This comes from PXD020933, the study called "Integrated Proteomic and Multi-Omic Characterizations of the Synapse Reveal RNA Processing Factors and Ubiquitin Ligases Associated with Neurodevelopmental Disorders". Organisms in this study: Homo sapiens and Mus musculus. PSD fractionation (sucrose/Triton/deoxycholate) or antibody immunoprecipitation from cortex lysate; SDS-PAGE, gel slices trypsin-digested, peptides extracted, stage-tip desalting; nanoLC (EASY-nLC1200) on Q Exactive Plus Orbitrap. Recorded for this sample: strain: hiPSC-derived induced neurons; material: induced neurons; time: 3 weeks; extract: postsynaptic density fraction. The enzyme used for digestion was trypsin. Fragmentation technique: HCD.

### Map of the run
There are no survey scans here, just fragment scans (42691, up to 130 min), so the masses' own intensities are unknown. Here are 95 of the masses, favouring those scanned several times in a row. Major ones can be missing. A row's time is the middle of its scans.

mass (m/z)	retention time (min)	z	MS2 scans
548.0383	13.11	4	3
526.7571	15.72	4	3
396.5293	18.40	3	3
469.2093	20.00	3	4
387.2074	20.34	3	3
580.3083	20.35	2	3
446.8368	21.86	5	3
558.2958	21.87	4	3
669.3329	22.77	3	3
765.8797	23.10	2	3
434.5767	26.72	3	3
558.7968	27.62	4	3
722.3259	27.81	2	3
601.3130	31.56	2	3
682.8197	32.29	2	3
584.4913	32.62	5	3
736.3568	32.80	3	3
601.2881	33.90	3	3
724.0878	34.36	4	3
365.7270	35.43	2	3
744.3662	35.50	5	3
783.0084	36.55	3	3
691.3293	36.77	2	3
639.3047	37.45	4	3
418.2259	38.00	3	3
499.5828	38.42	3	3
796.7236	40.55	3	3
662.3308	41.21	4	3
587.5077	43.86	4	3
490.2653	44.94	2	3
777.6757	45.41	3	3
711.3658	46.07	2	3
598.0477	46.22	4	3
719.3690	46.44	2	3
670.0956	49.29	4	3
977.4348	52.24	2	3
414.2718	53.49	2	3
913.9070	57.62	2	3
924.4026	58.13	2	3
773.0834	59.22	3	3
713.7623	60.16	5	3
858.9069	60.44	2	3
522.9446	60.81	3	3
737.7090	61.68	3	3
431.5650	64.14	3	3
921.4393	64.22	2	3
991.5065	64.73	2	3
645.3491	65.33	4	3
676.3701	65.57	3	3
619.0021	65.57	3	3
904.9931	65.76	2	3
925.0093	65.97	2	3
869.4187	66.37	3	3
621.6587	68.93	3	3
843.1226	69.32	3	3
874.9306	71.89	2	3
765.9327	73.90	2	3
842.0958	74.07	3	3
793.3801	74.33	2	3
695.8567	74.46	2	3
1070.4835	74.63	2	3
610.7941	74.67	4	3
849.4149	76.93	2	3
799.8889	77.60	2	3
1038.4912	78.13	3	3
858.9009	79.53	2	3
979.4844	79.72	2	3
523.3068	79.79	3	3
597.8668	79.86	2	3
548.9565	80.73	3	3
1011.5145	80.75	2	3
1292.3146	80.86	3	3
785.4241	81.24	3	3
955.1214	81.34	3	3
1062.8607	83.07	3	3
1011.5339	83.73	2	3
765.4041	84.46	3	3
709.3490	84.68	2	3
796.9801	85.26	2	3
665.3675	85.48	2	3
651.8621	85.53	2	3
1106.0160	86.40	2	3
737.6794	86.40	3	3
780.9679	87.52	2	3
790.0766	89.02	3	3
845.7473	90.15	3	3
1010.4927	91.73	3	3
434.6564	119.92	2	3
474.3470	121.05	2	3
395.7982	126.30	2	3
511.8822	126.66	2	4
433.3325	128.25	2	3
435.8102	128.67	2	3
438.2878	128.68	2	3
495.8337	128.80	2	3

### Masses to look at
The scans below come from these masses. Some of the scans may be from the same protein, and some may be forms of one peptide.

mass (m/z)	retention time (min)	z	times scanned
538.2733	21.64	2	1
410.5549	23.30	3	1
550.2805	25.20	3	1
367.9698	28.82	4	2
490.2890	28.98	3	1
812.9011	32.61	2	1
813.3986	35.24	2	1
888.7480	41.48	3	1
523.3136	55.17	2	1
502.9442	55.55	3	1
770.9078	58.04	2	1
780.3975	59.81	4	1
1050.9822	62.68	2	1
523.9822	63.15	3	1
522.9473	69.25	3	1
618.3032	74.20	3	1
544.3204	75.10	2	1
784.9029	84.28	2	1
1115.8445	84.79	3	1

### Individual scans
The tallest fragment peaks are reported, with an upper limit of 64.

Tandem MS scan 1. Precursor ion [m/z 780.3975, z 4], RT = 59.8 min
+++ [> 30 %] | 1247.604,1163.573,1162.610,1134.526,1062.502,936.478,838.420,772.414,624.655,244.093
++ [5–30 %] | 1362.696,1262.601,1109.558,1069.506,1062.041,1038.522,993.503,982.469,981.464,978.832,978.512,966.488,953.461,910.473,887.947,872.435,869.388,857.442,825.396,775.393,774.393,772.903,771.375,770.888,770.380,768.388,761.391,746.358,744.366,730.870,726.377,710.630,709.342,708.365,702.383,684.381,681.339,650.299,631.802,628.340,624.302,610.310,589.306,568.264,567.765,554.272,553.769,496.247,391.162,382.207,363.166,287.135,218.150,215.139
Fragment assignments: y2 +AK at 218.150, y9++ at 496.247, y12 +VGD at 1262.601, y12++ at 631.802, y13++ +V at 681.339, y14++ +V at 730.870, y16++ +SQ at 838.420, y17++ +V at 887.947, y18++ +P at 936.478, y18+++ at 624.655, y24+++ at 872.435, b3 +DAG at 244.093, b4 +F at 391.162, b10 at 1134.526, b10++ at 567.765, b11 +L at 1247.604, b11++ at 624.302, b18++ at 978.512, b22-H2O++ at 1163.573, a4 at 363.166, b10++ 13C at 568.264
What it could be:
1. DAGFLSYKDHLPVSQVVVGDTDRQGSEAK: 0.90

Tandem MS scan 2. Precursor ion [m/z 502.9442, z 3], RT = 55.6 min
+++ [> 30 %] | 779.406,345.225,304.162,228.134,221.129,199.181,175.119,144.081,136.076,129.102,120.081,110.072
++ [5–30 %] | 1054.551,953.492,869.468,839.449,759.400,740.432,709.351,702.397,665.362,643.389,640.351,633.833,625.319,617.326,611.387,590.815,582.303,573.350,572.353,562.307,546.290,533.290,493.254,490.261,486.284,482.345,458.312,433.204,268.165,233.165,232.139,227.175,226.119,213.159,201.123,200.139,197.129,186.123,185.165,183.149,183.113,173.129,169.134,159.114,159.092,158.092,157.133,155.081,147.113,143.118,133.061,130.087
Fragment assignments: y1 +R at 175.119, y4 +VLW at 573.350, y5 +E at 702.397, y6 +H at 839.449, y7 +N at 953.492, y9++ +GL at 562.307, y10++ +G at 590.815, y11++ +V at 640.351, b2 +IN at 228.134, y1-NH3 at 158.092, y10-NH3++ at 582.303, a2 at 200.139, imm(H) at 110.072, imm(W) at 159.092
What it could be:
1. INVGGLNHEVLWR: 0.99

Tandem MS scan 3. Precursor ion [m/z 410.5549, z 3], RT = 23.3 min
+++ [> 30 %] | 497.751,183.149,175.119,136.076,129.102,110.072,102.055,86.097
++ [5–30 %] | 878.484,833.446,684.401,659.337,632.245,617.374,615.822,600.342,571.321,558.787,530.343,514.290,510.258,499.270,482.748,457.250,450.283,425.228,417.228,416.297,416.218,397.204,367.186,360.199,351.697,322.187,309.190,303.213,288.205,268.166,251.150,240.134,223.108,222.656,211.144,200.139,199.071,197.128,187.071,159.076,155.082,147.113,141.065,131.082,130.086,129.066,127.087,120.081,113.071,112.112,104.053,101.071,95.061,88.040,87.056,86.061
Fragment assignments: y1 +K at 147.113, y2 +R at 303.213, y3 +L at 416.297, y4 +N at 530.343, y5 +S at 617.374, y5++ at 309.190, y7 +SE at 833.446, y7++ at 417.228, y9++ +GE at 510.258, b2 +(+26.02)-LA at 211.144, b3 +G at 268.166, b4 +E at 397.204, y1-H2O at 129.102, y1-NH3 at 130.086, y3-NH3++ at 200.139, y5-NH3 at 600.342, a1 at 112.112, a2 at 183.149, imm(L/I) at 86.097, imm(N) at 87.056, imm(E) at 102.055
What it could be:
1. (+26.02)-LAGESESNLRK: 0.65

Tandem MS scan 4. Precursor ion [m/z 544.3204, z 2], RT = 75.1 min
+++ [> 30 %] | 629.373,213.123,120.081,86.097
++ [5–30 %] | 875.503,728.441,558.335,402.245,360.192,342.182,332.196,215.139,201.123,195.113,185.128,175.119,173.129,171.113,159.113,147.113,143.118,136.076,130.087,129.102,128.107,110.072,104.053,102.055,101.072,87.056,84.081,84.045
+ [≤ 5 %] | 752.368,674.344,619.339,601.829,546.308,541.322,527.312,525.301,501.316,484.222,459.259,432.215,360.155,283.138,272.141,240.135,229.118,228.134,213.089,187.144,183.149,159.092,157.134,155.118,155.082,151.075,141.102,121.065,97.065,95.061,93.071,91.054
Fragment assignments: y1 +R at 175.119, y3 +IN at 402.245, y4 +V at 501.316, y5 +G at 558.335, y6 +A at 629.373, y7 +V at 728.441, y8 +F at 875.503, b2 +(+42.01)-LG at 213.123, b3 +F at 360.192, b4 +V at 459.259, b2-H2O at 195.113, b3-H2O at 342.182, a1 at 128.107, a2 at 185.128, a3 at 332.196, internal-VA-CO at 143.118, internal-VA at 171.113, internal-IN at 228.134, imm(L/I) at 86.097, imm(N) at 87.056, imm(F) at 120.081
What it could be:
1. (+42.01)-LGFVAGVINR: 0.80

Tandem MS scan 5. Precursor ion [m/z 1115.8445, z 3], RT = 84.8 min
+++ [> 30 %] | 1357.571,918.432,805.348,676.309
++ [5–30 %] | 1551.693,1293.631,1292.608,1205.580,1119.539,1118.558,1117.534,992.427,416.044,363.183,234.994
Fragment assignments: y3 +MGR at 363.183, y6 +PSE at 676.309, y7 +E at 805.348, y8 +L at 918.432, y10 +SL at 1118.558, y11 +S at 1205.580, y12 +S at 1292.608, b11 at 1357.571
What it could be:
1. KTQQFFDEM(+15.99)ADPDLLEESSSLLEPSEMGR: 0.90

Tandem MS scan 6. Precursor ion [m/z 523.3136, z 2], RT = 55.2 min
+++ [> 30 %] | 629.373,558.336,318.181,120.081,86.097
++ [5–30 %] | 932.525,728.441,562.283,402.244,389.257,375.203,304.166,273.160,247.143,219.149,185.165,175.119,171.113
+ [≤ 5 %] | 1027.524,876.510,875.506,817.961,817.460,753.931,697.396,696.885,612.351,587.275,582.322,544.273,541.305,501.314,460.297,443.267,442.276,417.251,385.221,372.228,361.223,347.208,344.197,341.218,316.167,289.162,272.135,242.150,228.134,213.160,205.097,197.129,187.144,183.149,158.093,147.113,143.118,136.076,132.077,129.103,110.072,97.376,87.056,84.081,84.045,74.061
Fragment assignments: y1 +R at 175.119, y2 +N at 289.162, y3 +I at 402.244, y4 +V at 501.314, y5 +G at 558.336, y6 +A at 629.373, y7 +V at 728.441, y8 +F at 875.506, y9 +G at 932.525, b2 +LG at 171.113, b3 +F at 318.181, b4 +V at 417.251, y1-NH3 at 158.093, y2-NH3 at 272.135, y3-NH3 at 385.221, y5-NH3 at 541.305, y6-NH3 at 612.351, a2 at 143.118, a4 at 389.257, internal-VI-CO at 185.165, internal-GF at 205.097, internal-VI at 213.160, internal-FV-CO at 219.149, internal-IN at 228.134, internal-FV at 247.143, internal-GFV at 304.166, internal-AGVI at 341.218, internal-GFVA at 375.203, imm(L/I) at 86.097, imm(N) at 87.056, imm(F) at 120.081, y8 13C at 876.510
What it could be:
1. LGFVAGVINR: 0.99

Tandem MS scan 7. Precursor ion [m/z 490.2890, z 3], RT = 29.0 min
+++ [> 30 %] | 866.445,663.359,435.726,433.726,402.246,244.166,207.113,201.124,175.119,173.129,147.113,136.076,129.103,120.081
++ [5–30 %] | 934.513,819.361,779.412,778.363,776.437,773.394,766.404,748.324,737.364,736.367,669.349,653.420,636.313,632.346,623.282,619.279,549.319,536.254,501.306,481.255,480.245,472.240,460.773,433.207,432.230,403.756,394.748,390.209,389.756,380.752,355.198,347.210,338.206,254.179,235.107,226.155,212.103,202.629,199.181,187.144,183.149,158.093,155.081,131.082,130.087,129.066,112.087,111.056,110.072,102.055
Fragment assignments: y1 +R at 175.119, y4 +GGI at 402.246, y5 +F at 549.319, y6 +N at 663.359, y7 +L at 776.437, y9 +GT at 934.513, b6++ at 347.210, b7++ +L at 403.756, b8++ +N at 460.773, y1-NH3 at 158.093, b3-H2O++ at 202.629, b6-H2O++ at 338.206, b7-H2O++ at 394.748, imm(H) at 110.072, imm(R-NH3) at 112.087, imm(F) at 120.081
What it could be:
1. RKHLGTLNFGGIR: 0.98

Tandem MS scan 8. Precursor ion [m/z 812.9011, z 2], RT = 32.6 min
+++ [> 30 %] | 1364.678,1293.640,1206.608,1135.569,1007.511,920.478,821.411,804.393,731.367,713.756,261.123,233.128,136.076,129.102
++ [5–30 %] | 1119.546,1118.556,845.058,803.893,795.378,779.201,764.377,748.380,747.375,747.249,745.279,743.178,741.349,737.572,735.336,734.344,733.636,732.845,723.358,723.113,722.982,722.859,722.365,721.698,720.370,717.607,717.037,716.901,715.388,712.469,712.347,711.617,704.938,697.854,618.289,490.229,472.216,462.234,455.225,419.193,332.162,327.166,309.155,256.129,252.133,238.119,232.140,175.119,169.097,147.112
Fragment assignments: y1 +R at 175.119, y2 +G at 232.140, y7 at 720.370, y8 +T at 821.411, y9 +V at 920.478, y10 +S at 1007.511, y11 +Q at 1135.569, y12 +A at 1206.608, y13 +S at 1293.640, y14 +A at 1364.678, y15++ +P at 731.367, b2 +YP at 261.123, b3 +A at 332.162, b4 +S at 419.193, b5 +A at 490.229, b6 +Q at 618.289, b8 +SV at 804.393, y15-H2O++ at 722.365, y15-NH3++ at 722.859, b5-H2O at 472.216, a2 at 233.128, a5 at 462.234, precursor-H2O++ at 803.893, internal-PA at 169.097, internal-PAS-H2O at 238.119, internal-PAS at 256.129, internal-PASA at 327.166, internal-PASAQ at 455.225, imm(Y) at 136.076, y15-NH3++ 13C at 723.358
What it could be:
1. YPASAQSVTNTSSVGR: 0.99

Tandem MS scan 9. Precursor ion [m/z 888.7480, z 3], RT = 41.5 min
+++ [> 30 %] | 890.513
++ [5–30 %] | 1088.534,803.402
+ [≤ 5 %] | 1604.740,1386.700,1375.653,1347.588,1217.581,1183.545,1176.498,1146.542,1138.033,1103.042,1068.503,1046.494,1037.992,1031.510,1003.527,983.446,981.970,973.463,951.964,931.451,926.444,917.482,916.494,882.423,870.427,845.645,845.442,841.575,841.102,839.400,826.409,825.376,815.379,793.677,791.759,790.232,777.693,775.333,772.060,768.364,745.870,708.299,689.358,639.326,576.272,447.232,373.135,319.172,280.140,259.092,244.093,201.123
Fragment assignments: y3 +GSR at 319.172, y4 +Q at 447.232, y5 +E at 576.272, y6 +L at 689.358, y7 +N at 803.402, y8 +L at 916.494, y9 +D at 1031.510, y10 +G at 1088.534, y11 +E at 1217.581, y13 +GT at 1375.653, y15 +TQ at 1604.740, y17++ +EK at 931.451, y18++ +T at 981.970, y19++ +E at 1046.494, y20++ +L at 1103.042, y21++ +S at 1146.542, b3 +GGE at 244.093, b4 +E at 373.135, y18-NH3++ at 973.463, y19-NH3++ at 1037.992, y21-NH3++ at 1138.033
What it could be:
1. GGEESLETEKTQGTEGDLNLEQGSR: 0.99
Probably mixed in: EKTATC(+57.02)HSSSSPPIDAASAEPYGFR (3+, m/z 889.41): y5 at 639.326, y6 at 768.364, y7 at 839.400, b11 at 1176.498, y11 at 1183.545

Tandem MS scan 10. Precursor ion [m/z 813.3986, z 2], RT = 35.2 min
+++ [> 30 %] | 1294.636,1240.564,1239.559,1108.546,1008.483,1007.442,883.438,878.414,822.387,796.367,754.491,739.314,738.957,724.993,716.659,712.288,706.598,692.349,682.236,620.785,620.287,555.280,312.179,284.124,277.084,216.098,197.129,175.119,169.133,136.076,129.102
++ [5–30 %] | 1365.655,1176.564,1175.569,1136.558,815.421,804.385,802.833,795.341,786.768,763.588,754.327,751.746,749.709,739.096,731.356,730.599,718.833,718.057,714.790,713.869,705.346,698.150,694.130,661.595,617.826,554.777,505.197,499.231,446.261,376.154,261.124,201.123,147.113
Fragment assignments: y1 +R at 175.119, y8 at 822.387, y10 +SV at 1008.483, y11 +Q at 1136.558, y13 +SA at 1294.636, y14 +A at 1365.655, b2 +YP at 261.124, b8 at 804.385, imm(Y) at 136.076
What it could be:
1. YPASAQSVTN(+0.98)TSSVGR: 0.45

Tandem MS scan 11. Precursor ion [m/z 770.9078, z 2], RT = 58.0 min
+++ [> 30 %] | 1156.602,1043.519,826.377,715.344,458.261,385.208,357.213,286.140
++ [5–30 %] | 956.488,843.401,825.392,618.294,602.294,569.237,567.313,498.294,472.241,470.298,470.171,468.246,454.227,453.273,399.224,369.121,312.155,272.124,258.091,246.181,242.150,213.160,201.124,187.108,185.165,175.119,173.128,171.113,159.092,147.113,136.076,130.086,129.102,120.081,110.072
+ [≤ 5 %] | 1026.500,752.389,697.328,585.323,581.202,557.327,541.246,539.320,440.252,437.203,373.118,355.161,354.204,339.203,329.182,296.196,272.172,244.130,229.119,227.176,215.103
Fragment assignments: y1 +K at 147.113, y2 +V at 246.181, y4 +PD at 458.261, y5 +C(+57.02) at 618.294, y6 +P at 715.344, y7 +Q at 843.401, y8 +I at 956.488, y9 +S at 1043.519, y10 +I at 1156.602, b2 +LG at 171.113, b3 +D at 286.140, b4 +V at 385.208, b5 +I at 498.294, b6 +S at 585.323, y1-H2O at 129.102, y1-NH3 at 130.086, y4-H2O at 440.252, y6-H2O at 697.328, y7-H2O at 825.392, y7-NH3 at 826.377, y9-NH3 at 1026.500, b6-H2O at 567.313, a4 at 357.213, a5 at 470.298, a6 at 557.327, internal-IS-CO at 173.128, internal-VI-CO at 185.165, internal-DV-CO at 187.108, internal-IS at 201.124, internal-VI at 213.160, internal-DV at 215.103, internal-IQ at 242.150, internal-PC(+57.02) at 258.091, internal-GDV at 272.124, internal-PDV at 312.155, internal-SIQ at 329.182, internal-IQP at 339.203, internal-C(+57.02)PD at 373.118, internal-PC(+57.02)PD at 470.171, internal-PC(+57.02)PDV at 569.237
What it could be:
1. LGDVISIQPC(+57.02)PDVK: 0.99

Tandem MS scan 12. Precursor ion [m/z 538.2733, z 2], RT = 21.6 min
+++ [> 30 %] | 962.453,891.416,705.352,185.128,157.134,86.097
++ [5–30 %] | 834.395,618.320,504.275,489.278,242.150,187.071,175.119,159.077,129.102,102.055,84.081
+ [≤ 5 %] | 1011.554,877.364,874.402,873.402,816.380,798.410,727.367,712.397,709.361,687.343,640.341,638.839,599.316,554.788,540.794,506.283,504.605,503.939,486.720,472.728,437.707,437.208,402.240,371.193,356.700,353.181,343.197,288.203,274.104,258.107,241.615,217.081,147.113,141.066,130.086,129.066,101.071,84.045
Fragment assignments: y1 +R at 175.119, y2 +L at 288.203, y4 +SN at 489.278, y5 +E at 618.320, y6 +S at 705.352, y6++ at 353.181, y7 +E at 834.395, y8 +G at 891.416, y9 +A at 962.453, b2 +LA at 185.128, b3 +G at 242.150, b4 +E at 371.193, y6-H2O at 687.343, y7-H2O at 816.380, y8-H2O at 873.402, y8-H2O++ at 437.208, y9-H2O++ at 472.728, a2 at 157.134, a4 at 343.197, internal-AG-CO at 101.071, internal-AG at 129.066, internal-GE-CO at 159.077, internal-GE at 187.071, internal-ES at 217.081, internal-AGE at 258.107, internal-GES at 274.104, imm(E-H2O) at 84.045, imm(L/I) at 86.097, imm(E) at 102.055, y8-H2O++ 13C at 437.707, y8-H2O 13C at 874.402
What it could be:
1. LAGESESNLR: 0.99

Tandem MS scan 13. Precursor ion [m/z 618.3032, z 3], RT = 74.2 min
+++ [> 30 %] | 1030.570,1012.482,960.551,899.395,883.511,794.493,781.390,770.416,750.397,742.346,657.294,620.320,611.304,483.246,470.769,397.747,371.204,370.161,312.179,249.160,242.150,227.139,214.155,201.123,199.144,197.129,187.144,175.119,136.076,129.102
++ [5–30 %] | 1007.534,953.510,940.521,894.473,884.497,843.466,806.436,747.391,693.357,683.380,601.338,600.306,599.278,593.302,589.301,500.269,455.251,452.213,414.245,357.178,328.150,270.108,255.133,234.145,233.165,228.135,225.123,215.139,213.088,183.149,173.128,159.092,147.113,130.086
Fragment assignments: y1 +R at 175.119, y2 +H at 312.179, y5 +TED at 657.294, y7 +NQ at 899.395, y8 +L at 1012.482, b2 +(+26.02)-ID at 255.133, b3 +D at 370.161, b4 +L at 483.246, b5 +Q at 611.304, b6 +M at 742.346, a2 at 227.139, a4 at 455.251, internal-DLQ at 357.178
What it could be:
1. (+26.02)-IDDLQMVLNQTEDHR: 0.90

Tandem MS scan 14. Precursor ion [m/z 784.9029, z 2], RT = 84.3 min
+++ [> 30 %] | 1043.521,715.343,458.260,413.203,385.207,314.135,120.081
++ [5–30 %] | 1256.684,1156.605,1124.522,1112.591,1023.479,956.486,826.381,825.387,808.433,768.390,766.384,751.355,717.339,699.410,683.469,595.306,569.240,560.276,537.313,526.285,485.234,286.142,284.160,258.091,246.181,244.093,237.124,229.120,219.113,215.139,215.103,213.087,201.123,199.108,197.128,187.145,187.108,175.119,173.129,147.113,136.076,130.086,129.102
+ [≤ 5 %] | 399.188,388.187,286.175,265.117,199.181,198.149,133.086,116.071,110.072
Compared with scan 11, the neutral mass is about 27.99 Da heavier. The peaks in common include that scan's y1, y2, y4, y6, y8, y9 and y10. Shifted by that mass: scan 11's b2 to 199.108, b3 to 314.135, b4 to 413.203, b5 to 526.285.
Fragment assignments: y1 +K at 147.113, y2 +V at 246.181, y4 +PD at 458.260, y6 +PC(+57.02) at 715.343, y8 +IQ at 956.486, y9 +S at 1043.521, y10 +I at 1156.605, b2 +(+27.99)-LG at 199.108, b3 +D at 314.135, b4 +V at 413.203, b5 +I at 526.285, y1-H2O at 129.102, y1-NH3 at 130.086, y7-H2O at 825.387, y7-NH3 at 826.381, b6-H2O at 595.306, a3 at 286.142, a4 at 385.207, internal-IS-CO at 173.129, internal-DV-CO at 187.108, internal-IS at 201.123, internal-PD at 213.087, internal-DV at 215.103, internal-PC(+57.02) at 258.091, internal-PC(+57.02)PDV at 569.240
What it could be:
1. (+27.99)-LGDVISIQPC(+57.02)PDVK: 0.90

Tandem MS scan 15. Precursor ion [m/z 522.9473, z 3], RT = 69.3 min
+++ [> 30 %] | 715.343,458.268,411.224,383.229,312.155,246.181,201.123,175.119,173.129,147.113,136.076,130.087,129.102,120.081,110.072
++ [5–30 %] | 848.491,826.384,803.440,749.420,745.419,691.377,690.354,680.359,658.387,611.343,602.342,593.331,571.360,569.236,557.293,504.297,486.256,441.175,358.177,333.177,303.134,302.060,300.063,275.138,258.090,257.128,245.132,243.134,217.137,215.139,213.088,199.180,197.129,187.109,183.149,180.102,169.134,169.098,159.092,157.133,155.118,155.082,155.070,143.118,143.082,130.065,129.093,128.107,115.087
Relative to scan 11, the neutral mass is about 26.02 Da heavier. Shared peaks include that scan's y1, y2 and y6. Shifted by that mass: scan 11's b2 to 197.129, b3 to 312.155, b4 to 411.224, b6 to 611.343.
Fragment assignments: y1 +K at 147.113, y2 +V at 246.181, y6 at 715.343, y6++ at 358.177, b2 +(+26.02)-LG at 197.129, b3 +D at 312.155, b4 +V at 411.224, b6 +IS at 611.343, y1-H2O at 129.102, y1-NH3 at 130.087, y7-NH3 at 826.384, b6-H2O at 593.331, a2 at 169.134, a4 at 383.229, internal-PC(+57.02)PDV at 569.236
What it could be:
1. (+26.02)-LGDVISIQPC(+57.02)PDVK: 0.90

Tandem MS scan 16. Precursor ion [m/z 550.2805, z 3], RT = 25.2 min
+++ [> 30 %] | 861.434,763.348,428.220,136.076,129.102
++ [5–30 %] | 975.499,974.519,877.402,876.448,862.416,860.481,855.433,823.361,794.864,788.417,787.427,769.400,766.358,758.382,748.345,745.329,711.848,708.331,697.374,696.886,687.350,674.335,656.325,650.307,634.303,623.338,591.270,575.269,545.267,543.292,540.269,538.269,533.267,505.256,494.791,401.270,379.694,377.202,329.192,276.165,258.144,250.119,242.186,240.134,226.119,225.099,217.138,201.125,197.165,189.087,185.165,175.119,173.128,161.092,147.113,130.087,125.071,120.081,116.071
Fragment assignments: no ion series assigned
What it could be: unknown

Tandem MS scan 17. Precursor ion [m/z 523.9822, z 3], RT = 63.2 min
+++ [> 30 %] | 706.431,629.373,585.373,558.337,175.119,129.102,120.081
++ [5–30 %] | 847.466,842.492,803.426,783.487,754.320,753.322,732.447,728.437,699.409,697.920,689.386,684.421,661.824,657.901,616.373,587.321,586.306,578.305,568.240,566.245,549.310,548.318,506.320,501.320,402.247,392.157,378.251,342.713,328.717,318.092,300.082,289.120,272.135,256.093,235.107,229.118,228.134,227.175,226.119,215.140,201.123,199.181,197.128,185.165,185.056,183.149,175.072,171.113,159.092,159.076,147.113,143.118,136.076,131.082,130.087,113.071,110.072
Against scan 6, this peptide measures about 524.31 Da heavier. Shared peaks include scan 6's y1, y3, y4, y5, y6 and y7. Shifted by that mass: that scan's b3 to 842.492 (b8 here).
Fragment assignments: y1 +R at 175.119, y3 +IN at 402.247, y4 +V at 501.320, y5 +G at 558.337, y6 +A at 629.373, y7 +V at 728.437, y12++ at 657.901, y13++ +P at 706.431, b2 +GT at 159.076, b8 at 842.492, y2-NH3 at 272.135, y13-NH3++ at 697.920, a2 at 131.082, a3 at 228.134, internal-LG-CO at 143.118, internal-LG at 171.113, internal-PLRLGF at 684.421, imm(F) at 120.081
What it could be:
1. GTPLRLGFVAGVINR: 0.99

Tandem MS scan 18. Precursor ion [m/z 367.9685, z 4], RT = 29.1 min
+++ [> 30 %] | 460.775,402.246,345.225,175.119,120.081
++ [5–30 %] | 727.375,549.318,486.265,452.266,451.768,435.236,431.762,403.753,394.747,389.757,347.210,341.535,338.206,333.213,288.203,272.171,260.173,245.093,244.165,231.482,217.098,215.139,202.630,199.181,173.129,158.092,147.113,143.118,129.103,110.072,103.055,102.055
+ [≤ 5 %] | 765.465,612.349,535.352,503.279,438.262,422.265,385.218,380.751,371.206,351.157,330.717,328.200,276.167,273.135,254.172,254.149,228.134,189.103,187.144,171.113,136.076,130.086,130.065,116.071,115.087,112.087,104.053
The same neutral mass as scan 7, in a different charge state and at about the same time. Recurring here: that scan's b6++, b7++, b8++, y1, y4 and y5.
Fragment assignments: y1 +R at 175.119, y2 +I at 288.203, y3 +G at 345.225, y4 +G at 402.246, y5 +F at 549.318, b3 +RKH at 422.265, b4 +L at 535.352, b6++ +GT at 347.210, b7++ +L at 403.753, b8++ +N at 460.775, y1-NH3 at 158.092, y3-NH3 at 328.200, y4-NH3 at 385.218, b3-H2O++ at 202.630, b6-H2O++ at 338.206, b7-H2O++ at 394.747, b8-H2O++ at 451.768, b8-NH3++ at 452.266, internal-LG-CO at 143.118, internal-LG at 171.113, internal-TL-CO at 187.144, internal-TL at 215.139, internal-LN at 228.134, imm(H) at 110.072, imm(R-NH3) at 112.087, imm(F) at 120.081
What it could be:
1. RKHLGTLNFGGIR: 0.99

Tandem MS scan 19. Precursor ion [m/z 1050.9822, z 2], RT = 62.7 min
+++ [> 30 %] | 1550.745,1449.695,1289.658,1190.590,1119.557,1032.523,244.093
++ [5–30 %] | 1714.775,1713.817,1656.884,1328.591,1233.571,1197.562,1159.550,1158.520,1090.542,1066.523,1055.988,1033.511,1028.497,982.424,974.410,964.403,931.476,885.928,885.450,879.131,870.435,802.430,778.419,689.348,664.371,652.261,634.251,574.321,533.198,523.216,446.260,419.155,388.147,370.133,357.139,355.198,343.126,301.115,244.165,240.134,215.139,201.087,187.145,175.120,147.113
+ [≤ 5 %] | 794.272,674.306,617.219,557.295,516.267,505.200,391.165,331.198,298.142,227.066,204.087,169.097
Fragment assignments: y1 +K at 147.113, y4 +DLA at 446.260, y5 +Q at 574.321, y6 +D at 689.348, y7 +L at 802.430, y8 +E at 931.476, y9 +T at 1032.523, y10 +S at 1119.557, y11 +A at 1190.590, y12 +V at 1289.658, y13 +C(+57.02) at 1449.695, y14 +T at 1550.745, y15 +Y at 1713.817, b2 +DQ at 244.093, b3 +G at 301.115, b4 +S at 388.147, b6 +YT at 652.261, y5-NH3 at 557.295, b2-NH3 at 227.066, b4-H2O at 370.133, b5-H2O at 533.198, b6-H2O at 634.251, b7-H2O at 794.272
What it could be:
1. DQGSYTC(+57.02)VASTELDQDLAK: 0.90

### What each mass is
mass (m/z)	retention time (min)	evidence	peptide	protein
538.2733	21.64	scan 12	LAGESESNLR	VCP
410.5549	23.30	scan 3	(+26.02)-LAGESESNLRK (uncertain)	VCP, if the peptide is right
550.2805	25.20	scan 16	unassigned	-
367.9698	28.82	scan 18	RKHLGTLNFGGIR	ATP6V0A1
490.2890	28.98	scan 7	RKHLGTLNFGGIR	ATP6V0A1
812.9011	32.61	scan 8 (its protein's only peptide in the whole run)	YPASAQSVTNTSSVGR	AFAP1 (rests on one peptide)
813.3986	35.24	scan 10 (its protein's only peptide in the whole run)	YPASAQSVTN(+0.98)TSSVGR (only a guess)	AFAP1, if the peptide is right (rests on one peptide)
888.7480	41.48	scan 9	GGEESLETEKTQGTEGDLNLEQGSR	PALM3
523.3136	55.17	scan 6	LGFVAGVINR	ATP6V0A1
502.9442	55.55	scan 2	INVGGLNHEVLWR	KCNB2
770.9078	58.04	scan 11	LGDVISIQPC(+57.02)PDVK	VCP
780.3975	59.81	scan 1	DAGFLSYKDHLPVSQVVVGDTDRQGSEAK	CNTNAP2
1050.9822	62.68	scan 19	DQGSYTC(+57.02)VASTELDQDLAK	NFASC
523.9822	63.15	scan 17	GTPLRLGFVAGVINR	ATP6V0A1
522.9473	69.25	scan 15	(+26.02)-LGDVISIQPC(+57.02)PDVK	VCP
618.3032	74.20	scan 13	(+26.02)-IDDLQMVLNQTEDHR	ATP6V0A1
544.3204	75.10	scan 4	(+42.01)-LGFVAGVINR (uncertain)	ATP6V0A1, if the peptide is right
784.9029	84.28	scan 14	(+27.99)-LGDVISIQPC(+57.02)PDVK	VCP
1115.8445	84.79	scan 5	KTQQFFDEM(+15.99)ADPDLLEESSSLLEPSEMGR	ATP6V0A1

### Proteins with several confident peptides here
- Scans 5, 6, 7, 13, 17 and 18: 5 peptides of V-type proton ATPase 116 kDa subunit a 1 (ATP6V0A1, Q93050). These scans cover residues 134-177, 265-279 and 665-677 of its 837 residues. Scan 4 may belong here too.
- Scans 11, 12, 14 and 15: 2 peptides of Transitional endoplasmic reticulum ATPase (VCP, P55072). These scans cover residues 96-109 and 278-287 of its 806 residues. Scan 3 may belong here too.